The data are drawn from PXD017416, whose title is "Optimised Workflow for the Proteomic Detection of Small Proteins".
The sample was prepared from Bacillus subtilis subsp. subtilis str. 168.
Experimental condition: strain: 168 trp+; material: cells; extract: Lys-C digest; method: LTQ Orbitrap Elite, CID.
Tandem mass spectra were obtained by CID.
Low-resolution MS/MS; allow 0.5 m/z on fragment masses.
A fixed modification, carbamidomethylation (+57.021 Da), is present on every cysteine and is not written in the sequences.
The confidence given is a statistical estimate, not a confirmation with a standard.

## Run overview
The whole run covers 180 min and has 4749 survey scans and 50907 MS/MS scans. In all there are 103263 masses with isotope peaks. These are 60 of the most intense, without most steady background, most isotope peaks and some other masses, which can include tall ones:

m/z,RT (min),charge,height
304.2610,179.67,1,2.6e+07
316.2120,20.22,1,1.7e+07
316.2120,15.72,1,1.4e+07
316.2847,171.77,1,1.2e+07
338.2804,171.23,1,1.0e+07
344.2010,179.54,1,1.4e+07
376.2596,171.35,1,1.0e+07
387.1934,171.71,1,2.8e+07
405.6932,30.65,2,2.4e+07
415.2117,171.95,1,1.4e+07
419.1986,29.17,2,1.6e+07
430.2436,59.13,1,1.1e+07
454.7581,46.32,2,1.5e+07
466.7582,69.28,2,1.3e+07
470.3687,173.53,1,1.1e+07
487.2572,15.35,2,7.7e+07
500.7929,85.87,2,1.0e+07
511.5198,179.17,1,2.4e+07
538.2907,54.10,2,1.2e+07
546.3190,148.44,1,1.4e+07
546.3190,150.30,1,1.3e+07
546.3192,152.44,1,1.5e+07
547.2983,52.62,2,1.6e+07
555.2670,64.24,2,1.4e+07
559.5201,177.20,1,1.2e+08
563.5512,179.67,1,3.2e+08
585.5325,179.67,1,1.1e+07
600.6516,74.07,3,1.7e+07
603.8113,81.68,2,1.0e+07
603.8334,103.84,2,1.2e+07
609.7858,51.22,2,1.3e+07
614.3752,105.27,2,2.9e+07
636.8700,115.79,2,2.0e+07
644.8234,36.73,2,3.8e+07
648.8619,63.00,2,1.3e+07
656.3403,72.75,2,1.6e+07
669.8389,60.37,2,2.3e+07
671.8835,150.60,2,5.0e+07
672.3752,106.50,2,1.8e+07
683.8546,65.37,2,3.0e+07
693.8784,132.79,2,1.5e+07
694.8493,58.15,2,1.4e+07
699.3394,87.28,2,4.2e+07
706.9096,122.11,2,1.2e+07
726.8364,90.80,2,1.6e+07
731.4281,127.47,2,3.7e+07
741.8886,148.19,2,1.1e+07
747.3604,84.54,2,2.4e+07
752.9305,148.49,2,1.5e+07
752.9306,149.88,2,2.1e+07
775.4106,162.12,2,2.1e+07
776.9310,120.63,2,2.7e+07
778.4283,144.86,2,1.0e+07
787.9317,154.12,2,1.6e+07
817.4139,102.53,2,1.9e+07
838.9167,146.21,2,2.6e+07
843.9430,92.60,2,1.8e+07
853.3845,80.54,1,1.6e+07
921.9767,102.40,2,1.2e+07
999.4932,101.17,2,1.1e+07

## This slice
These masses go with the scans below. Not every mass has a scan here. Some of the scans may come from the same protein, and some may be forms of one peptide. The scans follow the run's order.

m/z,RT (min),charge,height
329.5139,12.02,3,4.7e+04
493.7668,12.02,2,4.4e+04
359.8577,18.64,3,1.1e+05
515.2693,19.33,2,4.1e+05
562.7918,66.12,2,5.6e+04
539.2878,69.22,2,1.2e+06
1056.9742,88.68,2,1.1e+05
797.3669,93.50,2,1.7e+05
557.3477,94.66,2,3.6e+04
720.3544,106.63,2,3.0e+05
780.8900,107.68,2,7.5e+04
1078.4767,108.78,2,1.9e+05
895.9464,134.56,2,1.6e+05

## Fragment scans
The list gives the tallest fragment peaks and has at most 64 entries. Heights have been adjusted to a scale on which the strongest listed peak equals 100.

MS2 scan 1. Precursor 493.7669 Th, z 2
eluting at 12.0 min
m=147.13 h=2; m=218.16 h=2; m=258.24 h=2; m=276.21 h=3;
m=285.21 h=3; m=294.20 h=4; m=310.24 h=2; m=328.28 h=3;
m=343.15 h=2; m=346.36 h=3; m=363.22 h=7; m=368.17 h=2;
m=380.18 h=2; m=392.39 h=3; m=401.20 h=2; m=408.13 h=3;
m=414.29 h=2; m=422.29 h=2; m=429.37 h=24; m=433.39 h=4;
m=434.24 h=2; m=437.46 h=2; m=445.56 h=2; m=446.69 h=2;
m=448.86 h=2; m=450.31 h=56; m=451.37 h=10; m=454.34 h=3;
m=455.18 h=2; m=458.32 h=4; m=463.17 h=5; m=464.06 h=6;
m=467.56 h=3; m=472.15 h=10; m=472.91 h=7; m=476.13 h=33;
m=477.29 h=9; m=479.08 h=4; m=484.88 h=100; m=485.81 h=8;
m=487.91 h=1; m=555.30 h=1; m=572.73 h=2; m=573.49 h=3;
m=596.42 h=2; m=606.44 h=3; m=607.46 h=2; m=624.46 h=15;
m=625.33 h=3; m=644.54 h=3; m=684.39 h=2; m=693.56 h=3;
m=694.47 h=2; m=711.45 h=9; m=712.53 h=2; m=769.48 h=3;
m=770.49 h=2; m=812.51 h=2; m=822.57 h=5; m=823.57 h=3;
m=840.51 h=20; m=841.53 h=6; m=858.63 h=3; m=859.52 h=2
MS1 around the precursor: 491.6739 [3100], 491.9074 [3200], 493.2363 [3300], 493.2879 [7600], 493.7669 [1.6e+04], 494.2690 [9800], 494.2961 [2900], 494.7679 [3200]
Sequence: EGRAPISEK, confident, 99%
Source protein: Lactate utilization protein B (lutB, O07021)
Assigned peaks: 147.13: y1+, 258.24: y2-H2O+, 276.21: y2+, 343.15: b3+, 363.22: y3+, 414.29: b4+, 429.37: y8++, 458.32: y4-H2O+, 476.13: y4+, 477.29: y4+ M+1, 484.88: prec-H2O++, 573.49: y5+, 596.42: a6+, 606.44: b6-H2O+, 624.46: b6+, 625.33: b6+ M+1, 644.54: y6+, 711.45: b7+, 712.53: b7+ M+1, 840.51: b8+, 841.53: b8+ M+1

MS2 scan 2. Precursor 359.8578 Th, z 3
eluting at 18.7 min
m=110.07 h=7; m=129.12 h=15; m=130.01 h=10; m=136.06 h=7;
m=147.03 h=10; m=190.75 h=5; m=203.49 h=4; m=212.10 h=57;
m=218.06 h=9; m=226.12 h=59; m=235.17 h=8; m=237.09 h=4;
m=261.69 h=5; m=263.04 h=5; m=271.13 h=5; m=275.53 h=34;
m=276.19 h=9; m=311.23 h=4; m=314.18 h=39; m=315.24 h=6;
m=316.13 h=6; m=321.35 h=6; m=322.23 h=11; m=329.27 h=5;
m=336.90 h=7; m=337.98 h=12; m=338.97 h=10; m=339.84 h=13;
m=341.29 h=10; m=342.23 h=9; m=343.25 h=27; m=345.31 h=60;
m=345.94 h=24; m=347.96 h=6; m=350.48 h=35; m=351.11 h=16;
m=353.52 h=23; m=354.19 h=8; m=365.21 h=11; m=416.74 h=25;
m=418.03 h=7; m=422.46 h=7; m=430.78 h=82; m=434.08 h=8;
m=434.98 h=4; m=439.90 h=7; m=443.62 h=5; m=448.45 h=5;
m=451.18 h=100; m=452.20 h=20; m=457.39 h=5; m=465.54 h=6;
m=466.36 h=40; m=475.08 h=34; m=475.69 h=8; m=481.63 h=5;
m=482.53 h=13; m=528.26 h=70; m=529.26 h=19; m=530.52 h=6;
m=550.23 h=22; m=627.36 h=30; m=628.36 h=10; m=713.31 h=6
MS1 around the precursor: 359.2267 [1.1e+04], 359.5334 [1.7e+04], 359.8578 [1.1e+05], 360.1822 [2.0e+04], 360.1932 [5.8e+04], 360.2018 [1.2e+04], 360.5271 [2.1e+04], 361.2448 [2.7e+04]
Sequence: [+43.0058]-RGGHVYFAK, likely, 75%
Source protein: Lactate utilization protein B (lutB, O07021), if the peptide is right
Assigned peaks: 110.07: imm. H, 129.12: y1-H2O+ or b2++, 136.06: imm. Y, 147.03: y1+, 218.06: y2+, 226.12: b4++, 275.53: b5++, 314.18: b3+ or y5++, 354.19: prec-H2O+++, 365.21: y3+, 430.78: b7++, 439.90: y8++, 451.18: b4+, 452.20: b4+ M+1, 466.36: b8++, 528.26: y4+, 529.26: y4+ M+1, 550.23: b5+, 627.36: y5+, 628.36: y5+ M+1, 713.31: b6+

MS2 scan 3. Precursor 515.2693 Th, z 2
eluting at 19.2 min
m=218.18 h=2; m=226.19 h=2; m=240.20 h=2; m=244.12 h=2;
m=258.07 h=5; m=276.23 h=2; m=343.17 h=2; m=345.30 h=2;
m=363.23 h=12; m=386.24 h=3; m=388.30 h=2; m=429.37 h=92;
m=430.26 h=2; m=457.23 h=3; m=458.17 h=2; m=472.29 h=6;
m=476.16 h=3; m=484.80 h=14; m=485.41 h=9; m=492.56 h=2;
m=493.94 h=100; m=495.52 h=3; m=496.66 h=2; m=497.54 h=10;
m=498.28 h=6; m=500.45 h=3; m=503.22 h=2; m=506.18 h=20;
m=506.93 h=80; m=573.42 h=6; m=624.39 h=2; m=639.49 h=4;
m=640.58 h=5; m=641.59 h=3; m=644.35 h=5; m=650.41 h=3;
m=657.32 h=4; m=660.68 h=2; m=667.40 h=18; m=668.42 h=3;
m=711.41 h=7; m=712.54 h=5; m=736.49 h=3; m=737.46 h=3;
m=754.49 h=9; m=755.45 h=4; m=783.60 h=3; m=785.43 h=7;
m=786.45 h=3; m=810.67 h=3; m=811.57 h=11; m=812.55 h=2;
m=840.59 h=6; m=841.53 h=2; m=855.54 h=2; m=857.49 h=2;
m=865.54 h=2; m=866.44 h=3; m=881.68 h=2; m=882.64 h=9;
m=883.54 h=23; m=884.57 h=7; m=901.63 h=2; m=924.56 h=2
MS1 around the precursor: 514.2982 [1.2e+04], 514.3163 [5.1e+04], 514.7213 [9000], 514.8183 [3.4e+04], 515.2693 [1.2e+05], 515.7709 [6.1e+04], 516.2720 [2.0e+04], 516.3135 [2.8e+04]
Relative to scan 1, this peptide measures about 43.00 Da heavier. Recurring here: that scan's y2+, y3+, y5+, y6+ and y8++. Moved by the same mass: that scan's b3+ to 386.24, b4+ to 457.23, b6+ to 667.40, b7+ to 754.49, b8+ to 883.54.
Sequence: [+43.0058]-EGRAPISEK, probable, 85%
Source protein: Lactate utilization protein B (lutB, O07021)
Assigned peaks: 276.23: y2+, 363.23: y3+, 386.24: b3+, 429.37: y8++, 457.23: b4+, 506.18: prec-H2O++, 573.42: y5+, 644.35: y6+, 650.41: b6-NH3+, 667.40: b6+, 668.42: b6+ M+1, 736.49: b7-H2O+, 754.49: b7+, 755.45: b7+ M+1, 783.60: y7-NH3+, 840.59: y8-NH3+, 841.53: y8-NH3+ M+1, 855.54: a8+, 857.49: y8+, 865.54: b8-H2O+, 866.44: b8-NH3+, 883.54: b8+, 884.57: b8+ M+1

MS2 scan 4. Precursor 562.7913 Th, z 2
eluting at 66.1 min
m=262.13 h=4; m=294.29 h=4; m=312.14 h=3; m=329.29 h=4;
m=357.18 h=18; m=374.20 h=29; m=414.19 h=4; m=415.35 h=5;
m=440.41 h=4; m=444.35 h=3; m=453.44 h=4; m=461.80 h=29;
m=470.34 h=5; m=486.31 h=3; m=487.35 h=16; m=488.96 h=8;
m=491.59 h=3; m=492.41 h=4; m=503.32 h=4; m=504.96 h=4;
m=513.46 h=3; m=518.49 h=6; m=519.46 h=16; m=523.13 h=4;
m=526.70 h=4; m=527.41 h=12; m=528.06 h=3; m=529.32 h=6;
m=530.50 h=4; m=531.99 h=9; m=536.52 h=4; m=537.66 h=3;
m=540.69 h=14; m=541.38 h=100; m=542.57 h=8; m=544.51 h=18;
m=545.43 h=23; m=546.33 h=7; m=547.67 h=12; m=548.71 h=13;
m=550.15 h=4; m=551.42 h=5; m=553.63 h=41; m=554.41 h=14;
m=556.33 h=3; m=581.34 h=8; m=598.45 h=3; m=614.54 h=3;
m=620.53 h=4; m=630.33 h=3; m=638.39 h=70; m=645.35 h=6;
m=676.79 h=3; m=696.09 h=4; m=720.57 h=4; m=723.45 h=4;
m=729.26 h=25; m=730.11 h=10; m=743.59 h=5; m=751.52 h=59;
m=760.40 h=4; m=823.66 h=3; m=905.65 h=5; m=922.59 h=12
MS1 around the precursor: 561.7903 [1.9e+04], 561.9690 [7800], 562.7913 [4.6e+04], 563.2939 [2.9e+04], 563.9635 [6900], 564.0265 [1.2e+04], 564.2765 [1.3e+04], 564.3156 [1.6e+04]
Sequence: AMK[+43.0058]IGTDAFK, probable, 90%
Source protein: Lactate utilization protein B (lutB, O07021)
Assigned peaks: 294.29: y2+, 357.18: b3-NH3+, 374.20: b3+, 461.80: y8++, 470.34: b4-NH3+, 487.35: b4+, 527.41: y9++ or b5-NH3+, 544.51: b5+, 553.63: prec-H2O++, 581.34: y5+, 638.39: y6+, 645.35: b6+, 751.52: y7+, 760.40: b7+, 922.59: y8+

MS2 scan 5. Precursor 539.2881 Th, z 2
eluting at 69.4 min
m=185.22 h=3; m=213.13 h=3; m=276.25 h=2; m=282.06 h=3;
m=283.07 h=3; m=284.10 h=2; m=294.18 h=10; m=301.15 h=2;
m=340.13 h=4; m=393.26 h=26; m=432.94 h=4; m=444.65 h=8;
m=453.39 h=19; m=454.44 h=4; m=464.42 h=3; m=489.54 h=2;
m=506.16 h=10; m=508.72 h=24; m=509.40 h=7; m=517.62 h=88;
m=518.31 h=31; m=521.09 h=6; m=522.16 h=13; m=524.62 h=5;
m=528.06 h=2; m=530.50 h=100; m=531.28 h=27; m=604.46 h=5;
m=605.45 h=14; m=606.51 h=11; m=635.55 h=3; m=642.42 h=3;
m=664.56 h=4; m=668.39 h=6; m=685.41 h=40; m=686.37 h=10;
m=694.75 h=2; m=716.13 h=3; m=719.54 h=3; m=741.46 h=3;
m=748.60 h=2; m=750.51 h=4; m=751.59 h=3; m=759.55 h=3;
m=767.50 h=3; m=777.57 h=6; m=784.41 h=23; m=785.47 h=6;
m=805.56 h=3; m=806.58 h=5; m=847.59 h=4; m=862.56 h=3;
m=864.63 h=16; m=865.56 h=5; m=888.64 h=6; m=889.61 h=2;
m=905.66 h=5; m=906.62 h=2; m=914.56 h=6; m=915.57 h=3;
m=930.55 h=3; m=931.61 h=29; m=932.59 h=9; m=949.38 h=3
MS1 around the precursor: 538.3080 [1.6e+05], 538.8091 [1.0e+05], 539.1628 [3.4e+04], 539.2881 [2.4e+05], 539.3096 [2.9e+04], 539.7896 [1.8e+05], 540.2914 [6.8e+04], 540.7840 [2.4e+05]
Sequence: [+43.0058]-EQIRDVFK, probable, 85%
Source protein: Lactate utilization protein B (lutB, O07021)
Assigned peaks: 276.25: y2-H2O+, 294.18: y2+, 301.15: b2+, 393.26: y3+, 453.39: y7++, 530.50: prec-H2O++, 664.56: y5+, 668.39: b5-NH3+, 685.41: b5+, 686.37: b5+ M+1, 759.55: y6-H2O+, 767.50: b6-NH3+, 777.57: y6+, 784.41: b6+, 785.47: b6+ M+1, 888.64: y7-NH3+, 889.61: y7-NH3+ M+1, 905.66: y7+, 906.62: y7+ M+1, 914.56: b7-NH3+, 915.57: b7-NH3+ M+1, 931.61: b7+, 932.59: b7+ M+1

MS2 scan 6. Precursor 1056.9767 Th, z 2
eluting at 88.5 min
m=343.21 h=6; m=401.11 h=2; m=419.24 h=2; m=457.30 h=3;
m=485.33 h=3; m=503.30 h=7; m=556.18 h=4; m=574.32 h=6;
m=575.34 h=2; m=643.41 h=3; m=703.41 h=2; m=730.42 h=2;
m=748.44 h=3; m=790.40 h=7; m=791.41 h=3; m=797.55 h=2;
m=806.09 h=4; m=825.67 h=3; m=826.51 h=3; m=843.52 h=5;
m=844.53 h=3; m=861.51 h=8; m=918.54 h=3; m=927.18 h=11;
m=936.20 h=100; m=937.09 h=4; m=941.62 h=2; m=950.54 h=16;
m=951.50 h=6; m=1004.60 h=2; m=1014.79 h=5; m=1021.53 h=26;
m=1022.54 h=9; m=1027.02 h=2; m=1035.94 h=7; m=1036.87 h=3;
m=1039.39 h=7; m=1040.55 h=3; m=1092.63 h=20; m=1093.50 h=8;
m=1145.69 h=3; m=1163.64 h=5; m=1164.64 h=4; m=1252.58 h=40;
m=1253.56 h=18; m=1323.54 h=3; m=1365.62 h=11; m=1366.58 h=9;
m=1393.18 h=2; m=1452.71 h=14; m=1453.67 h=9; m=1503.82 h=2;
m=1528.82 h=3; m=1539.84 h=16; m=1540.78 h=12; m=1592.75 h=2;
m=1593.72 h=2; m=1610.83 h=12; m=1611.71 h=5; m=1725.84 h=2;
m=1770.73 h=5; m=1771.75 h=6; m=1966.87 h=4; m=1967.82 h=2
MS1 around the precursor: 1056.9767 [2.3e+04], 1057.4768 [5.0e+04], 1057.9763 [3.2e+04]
Sequence: ELPYASSLCAACSEACPVK, confident, 99%
Source protein: Lactate utilization protein B (lutB, O07021)
Assigned peaks: 343.21: y3+, 643.41: b6-H2O+, 703.41: y6+, 730.42: b7-H2O+, 748.44: b7+, 790.40: y7+, 791.41: y7+ M+1, 806.09: y15++, 843.52: b8-H2O+, 844.53: b8-H2O+ M+1, 861.51: b8+, 927.18: y17-H2O++, 936.20: y17++, 950.54: y8+, 951.50: y8+ M+1, 1021.53: y9+ or b9+, 1092.63: y10+ or b10+, 1145.69: b11-H2O+, 1163.64: b11+, 1164.64: b11+ M+1, 1252.58: y11+, 1253.56: y11+ M+1, 1323.54: b12+, 1365.62: y12+, 1366.58: y12+ M+1, 1452.71: y13+, 1453.67: y13+ M+1, 1539.84: y14+ or b14+, 1610.83: y15+ or b15+, 1770.73: b16+, 1771.75: b16+ M+1, 1966.87: b18+, 1967.82: b18+ M+1

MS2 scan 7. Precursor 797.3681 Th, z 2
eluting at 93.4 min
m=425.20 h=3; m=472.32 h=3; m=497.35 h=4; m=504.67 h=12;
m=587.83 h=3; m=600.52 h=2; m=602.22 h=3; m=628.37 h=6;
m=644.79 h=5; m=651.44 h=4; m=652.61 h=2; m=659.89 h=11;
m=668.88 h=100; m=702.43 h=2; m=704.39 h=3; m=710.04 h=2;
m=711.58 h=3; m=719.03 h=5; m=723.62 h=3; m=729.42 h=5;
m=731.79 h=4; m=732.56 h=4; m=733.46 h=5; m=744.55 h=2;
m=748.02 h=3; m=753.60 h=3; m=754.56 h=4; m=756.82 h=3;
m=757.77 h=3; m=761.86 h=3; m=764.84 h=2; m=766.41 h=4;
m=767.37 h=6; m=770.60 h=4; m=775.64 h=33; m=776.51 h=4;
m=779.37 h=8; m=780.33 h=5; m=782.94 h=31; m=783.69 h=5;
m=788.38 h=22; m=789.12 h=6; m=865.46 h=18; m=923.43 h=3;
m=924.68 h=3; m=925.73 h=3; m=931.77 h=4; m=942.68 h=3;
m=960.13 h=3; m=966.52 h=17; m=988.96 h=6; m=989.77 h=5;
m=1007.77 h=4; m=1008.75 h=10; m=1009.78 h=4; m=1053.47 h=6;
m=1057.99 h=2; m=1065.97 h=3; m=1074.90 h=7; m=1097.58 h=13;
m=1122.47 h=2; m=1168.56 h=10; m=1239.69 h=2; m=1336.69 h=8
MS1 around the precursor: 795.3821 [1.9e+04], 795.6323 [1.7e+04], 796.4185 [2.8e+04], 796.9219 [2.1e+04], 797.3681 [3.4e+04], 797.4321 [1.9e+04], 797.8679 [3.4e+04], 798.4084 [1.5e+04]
Sequence: WAPAAMTPFTEDEK, confident, 99%
Source protein: Lactate utilization protein B (lutB, O07021)
Assigned peaks: 497.35: b5+, 628.37: b6+, 659.89: y12-H2O++, 668.88: y12++, 704.39: y13++, 729.42: b7+, 788.38: prec-H2O++, 865.46: y7+, 966.52: y8+, 1097.58: y9+, 1168.56: y10+, 1239.69: y11+, 1336.69: y12+

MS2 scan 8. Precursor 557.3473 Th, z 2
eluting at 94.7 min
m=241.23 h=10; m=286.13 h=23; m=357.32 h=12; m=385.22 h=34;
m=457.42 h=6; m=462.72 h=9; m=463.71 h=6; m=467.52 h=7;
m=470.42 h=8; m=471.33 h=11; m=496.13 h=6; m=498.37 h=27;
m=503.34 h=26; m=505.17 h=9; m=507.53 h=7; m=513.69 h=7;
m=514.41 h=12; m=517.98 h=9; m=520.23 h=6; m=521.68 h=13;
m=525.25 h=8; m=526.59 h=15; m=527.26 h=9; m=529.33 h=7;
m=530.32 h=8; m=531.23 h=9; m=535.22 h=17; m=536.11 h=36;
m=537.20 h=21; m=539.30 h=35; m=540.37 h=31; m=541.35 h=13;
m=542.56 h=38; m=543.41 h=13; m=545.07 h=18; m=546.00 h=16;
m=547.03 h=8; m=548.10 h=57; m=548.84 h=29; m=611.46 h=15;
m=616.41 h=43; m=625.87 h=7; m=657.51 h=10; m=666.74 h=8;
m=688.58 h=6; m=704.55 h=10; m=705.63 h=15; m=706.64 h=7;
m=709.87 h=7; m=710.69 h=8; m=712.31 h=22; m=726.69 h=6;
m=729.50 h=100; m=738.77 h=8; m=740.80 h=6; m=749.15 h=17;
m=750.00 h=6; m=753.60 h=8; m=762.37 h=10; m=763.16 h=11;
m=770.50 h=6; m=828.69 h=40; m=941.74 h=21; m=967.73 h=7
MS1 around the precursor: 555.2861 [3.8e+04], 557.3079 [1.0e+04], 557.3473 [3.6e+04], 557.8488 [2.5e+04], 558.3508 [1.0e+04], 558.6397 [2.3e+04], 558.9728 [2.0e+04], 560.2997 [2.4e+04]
Sequence: TALVIIDLQK, confident, 99%
Source protein: Uncharacterized isochorismatase family protein YwoC (ywoC, P94573)
Assigned peaks: 286.13: b3+, 357.32: a4+, 385.22: b4+, 470.42: a5+, 471.33: y8++, 498.37: b5+, 503.34: y4+, 548.10: prec-H2O++, 611.46: b6+, 616.41: y5+, 729.50: y6+, 828.69: y7+, 941.74: y8+, 967.73: b9+

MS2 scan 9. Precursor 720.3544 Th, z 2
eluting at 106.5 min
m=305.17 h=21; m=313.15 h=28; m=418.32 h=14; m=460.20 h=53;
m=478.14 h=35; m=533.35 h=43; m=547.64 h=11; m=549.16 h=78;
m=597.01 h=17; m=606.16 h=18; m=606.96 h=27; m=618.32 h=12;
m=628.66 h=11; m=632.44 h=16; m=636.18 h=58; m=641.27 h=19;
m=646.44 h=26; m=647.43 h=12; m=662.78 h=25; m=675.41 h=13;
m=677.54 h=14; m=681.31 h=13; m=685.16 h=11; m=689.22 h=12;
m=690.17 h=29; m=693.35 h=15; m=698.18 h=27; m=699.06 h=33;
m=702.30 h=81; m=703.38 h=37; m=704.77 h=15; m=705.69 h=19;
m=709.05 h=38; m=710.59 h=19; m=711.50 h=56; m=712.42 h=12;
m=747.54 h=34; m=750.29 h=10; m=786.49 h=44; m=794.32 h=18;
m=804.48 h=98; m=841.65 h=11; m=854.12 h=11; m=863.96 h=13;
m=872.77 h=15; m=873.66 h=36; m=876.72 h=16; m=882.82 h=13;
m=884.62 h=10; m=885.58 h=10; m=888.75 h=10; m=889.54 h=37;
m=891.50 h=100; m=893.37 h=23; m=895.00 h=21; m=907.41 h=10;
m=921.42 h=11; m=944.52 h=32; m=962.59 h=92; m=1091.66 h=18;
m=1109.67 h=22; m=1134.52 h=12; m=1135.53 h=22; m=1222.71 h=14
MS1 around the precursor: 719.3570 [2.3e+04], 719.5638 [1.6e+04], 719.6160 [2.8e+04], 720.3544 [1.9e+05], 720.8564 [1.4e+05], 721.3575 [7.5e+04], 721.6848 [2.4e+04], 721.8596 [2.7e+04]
Sequence: unassigned

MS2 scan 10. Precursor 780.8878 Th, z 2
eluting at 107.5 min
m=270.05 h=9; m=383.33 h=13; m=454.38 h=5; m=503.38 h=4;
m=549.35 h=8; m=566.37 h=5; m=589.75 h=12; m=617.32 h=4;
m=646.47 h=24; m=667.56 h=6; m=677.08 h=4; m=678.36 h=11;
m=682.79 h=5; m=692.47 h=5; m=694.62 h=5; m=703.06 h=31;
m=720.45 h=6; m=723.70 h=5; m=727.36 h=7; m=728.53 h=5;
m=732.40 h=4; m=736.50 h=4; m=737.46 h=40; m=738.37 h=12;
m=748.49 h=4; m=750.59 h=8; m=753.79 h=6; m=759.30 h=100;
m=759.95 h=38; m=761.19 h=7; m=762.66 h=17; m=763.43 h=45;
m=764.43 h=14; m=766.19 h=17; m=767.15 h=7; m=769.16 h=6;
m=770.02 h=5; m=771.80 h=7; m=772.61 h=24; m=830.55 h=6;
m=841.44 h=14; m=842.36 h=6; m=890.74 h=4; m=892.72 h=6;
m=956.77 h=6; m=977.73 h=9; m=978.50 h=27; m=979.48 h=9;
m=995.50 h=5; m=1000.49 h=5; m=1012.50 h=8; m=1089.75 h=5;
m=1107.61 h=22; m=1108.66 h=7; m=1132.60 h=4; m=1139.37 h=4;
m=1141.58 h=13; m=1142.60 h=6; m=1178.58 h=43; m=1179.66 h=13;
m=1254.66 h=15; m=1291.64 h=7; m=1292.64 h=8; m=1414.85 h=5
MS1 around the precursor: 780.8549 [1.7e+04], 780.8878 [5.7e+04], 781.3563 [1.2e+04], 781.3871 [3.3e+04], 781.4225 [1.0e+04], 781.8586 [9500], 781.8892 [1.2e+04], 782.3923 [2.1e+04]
Sequence: [+43.0058]-ILIAEHYEELCK, probable, 85%
Source protein: Glucosamine-6-phosphate deaminase 2 (gamA, O31458)
Assigned peaks: 270.05: b2+, 383.33: b3+, 454.38: b4+, 549.35: y4+, 566.37: b5-NH3+, 589.75: y9++, 646.47: y10++, 678.36: y5+, 692.47: a6+, 703.06: y11++, 720.45: b6+, 841.44: y6+, 842.36: y6+ M+1, 978.50: y7+, 979.48: y7+ M+1, 995.50: b8-NH3+, 1012.50: b8+, 1107.61: y8+, 1108.66: y8+ M+1, 1141.58: b9+, 1142.60: b9+ M+1, 1178.58: y9+, 1179.66: y9+ M+1, 1254.66: b10+, 1291.64: y10+, 1414.85: b11+

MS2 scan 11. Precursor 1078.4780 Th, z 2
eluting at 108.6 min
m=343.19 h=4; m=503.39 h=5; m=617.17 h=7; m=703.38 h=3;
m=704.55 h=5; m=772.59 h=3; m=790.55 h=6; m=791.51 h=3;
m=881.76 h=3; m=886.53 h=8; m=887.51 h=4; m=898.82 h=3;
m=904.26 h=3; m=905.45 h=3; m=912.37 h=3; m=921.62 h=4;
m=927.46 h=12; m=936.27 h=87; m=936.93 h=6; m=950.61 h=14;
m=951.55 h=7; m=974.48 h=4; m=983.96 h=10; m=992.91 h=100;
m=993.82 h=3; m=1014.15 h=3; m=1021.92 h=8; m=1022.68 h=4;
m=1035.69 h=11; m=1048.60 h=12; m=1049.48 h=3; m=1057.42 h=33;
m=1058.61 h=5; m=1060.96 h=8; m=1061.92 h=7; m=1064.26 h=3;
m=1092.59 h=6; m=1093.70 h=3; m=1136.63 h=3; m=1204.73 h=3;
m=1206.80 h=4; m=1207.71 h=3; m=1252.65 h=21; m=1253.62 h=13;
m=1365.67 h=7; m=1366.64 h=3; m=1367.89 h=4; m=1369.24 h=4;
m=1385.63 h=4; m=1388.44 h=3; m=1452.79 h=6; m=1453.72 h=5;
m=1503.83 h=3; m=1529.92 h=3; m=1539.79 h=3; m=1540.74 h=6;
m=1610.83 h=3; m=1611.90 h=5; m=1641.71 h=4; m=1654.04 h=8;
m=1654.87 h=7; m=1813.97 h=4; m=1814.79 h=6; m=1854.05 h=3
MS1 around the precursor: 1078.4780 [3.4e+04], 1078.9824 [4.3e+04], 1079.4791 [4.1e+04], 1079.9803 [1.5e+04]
Relative to scan 6, this peptide measures about 43.00 Da heavier. Shared peaks include that scan's y6+, y7+, y8+, y11+, y12+, y13+ and y17++. Shifted by that mass: that scan's b7+ to 791.51, b11+ to 1206.80, b16+ to 1813.97.
Sequence: [+43.0058]-ELPYASSLCAACSEACPVK, probable, 85%
Source protein: Lactate utilization protein B (lutB, O07021)
Assigned peaks: 503.39: y4+, 703.38: y6+, 704.55: b6+, 772.59: y7-H2O+, 790.55: y7+, 791.51: b7+, 886.53: b8-H2O+, 936.27: y17++, 950.61: y8+, 951.55: y8+ M+1, 992.91: y18++, 1092.59: y10+, 1093.70: y10+ M+1, 1206.80: b11+, 1207.71: b11+ M+1, 1252.65: y11+, 1253.62: y11+ M+1, 1365.67: y12+, 1452.79: y13+, 1453.72: b13+, 1539.79: y14+, 1610.83: y15+, 1813.97: b16+

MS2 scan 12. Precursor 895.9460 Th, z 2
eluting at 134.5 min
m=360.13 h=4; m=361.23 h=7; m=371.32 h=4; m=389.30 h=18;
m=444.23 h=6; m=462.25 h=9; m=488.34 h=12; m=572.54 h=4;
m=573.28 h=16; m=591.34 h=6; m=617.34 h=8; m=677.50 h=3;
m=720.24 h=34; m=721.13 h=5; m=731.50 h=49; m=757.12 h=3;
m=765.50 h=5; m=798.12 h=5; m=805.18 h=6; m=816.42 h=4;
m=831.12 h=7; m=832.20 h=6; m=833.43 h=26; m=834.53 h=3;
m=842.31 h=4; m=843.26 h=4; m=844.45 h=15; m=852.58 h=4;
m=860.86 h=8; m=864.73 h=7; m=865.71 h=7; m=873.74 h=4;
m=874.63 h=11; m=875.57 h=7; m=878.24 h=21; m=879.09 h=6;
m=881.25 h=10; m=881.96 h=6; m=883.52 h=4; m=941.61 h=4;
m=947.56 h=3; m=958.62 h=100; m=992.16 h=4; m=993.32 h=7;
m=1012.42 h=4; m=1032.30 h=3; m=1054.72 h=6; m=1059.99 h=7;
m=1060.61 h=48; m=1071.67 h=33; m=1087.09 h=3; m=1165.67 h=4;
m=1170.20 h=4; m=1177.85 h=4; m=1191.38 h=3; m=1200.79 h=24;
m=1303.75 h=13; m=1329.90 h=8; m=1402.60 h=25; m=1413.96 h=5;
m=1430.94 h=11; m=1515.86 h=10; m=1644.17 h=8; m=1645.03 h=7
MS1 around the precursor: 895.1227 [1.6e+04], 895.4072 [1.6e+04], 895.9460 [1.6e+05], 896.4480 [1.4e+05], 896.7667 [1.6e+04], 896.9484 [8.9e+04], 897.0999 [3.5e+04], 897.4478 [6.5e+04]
Sequence: [+43.0058]-SMVTEEINLNEVLEK, probable, 90%
Source protein: Lactate utilization protein B (lutB, O07021)
Assigned peaks: 361.23: b3+, 371.32: y3-H2O+, 389.30: y3+, 444.23: b4-H2O+, 462.25: b4+, 488.34: y4+, 573.28: b5-H2O+, 591.34: b5+, 617.34: y5+, 720.24: b6+, 721.13: b6+ M+1, 731.50: y6+, 765.50: y13++, 831.12: y14++, 833.43: b7+, 834.53: b7+ M+1, 844.45: y7+, 941.61: y8-NH3+, 947.56: b8+, 958.62: y8+, 1054.72: y9-NH3+, 1060.61: b9+, 1071.67: y9+, 1200.79: y10+, 1303.75: b11+, 1329.90: y11+, 1402.60: b12+, 1430.94: y12+, 1515.86: b13+

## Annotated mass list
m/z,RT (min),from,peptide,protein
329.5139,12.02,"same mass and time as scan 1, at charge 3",EGRAPISEK,lutB
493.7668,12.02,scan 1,EGRAPISEK,lutB
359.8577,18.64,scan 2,[+43.0058]-RGGHVYFAK (uncertain),"lutB, if the peptide is right"
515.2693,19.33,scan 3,[+43.0058]-EGRAPISEK,lutB
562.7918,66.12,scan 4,AMK[+43.0058]IGTDAFK,lutB
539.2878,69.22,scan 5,[+43.0058]-EQIRDVFK,lutB
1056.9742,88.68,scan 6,ELPYASSLCAACSEACPVK,lutB
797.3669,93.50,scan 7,WAPAAMTPFTEDEK,lutB
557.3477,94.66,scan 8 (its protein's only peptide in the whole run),TALVIIDLQK,ywoC (rests on one peptide)
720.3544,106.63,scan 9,unknown,-
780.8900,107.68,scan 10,[+43.0058]-ILIAEHYEELCK,gamA
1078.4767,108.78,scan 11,[+43.0058]-ELPYASSLCAACSEACPVK,lutB
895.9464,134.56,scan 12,[+43.0058]-SMVTEEINLNEVLEK,lutB

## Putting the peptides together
- Scans 1, 3, 4, 5, 6, 7, 11 and 12: 6 peptides of Lactate utilization protein B (lutB, O07021). These scans cover residues 2-11, 114-128, 164-171, 358-376, 394-402 and 424-437 of its 479 residues. Scan 2 may belong here too.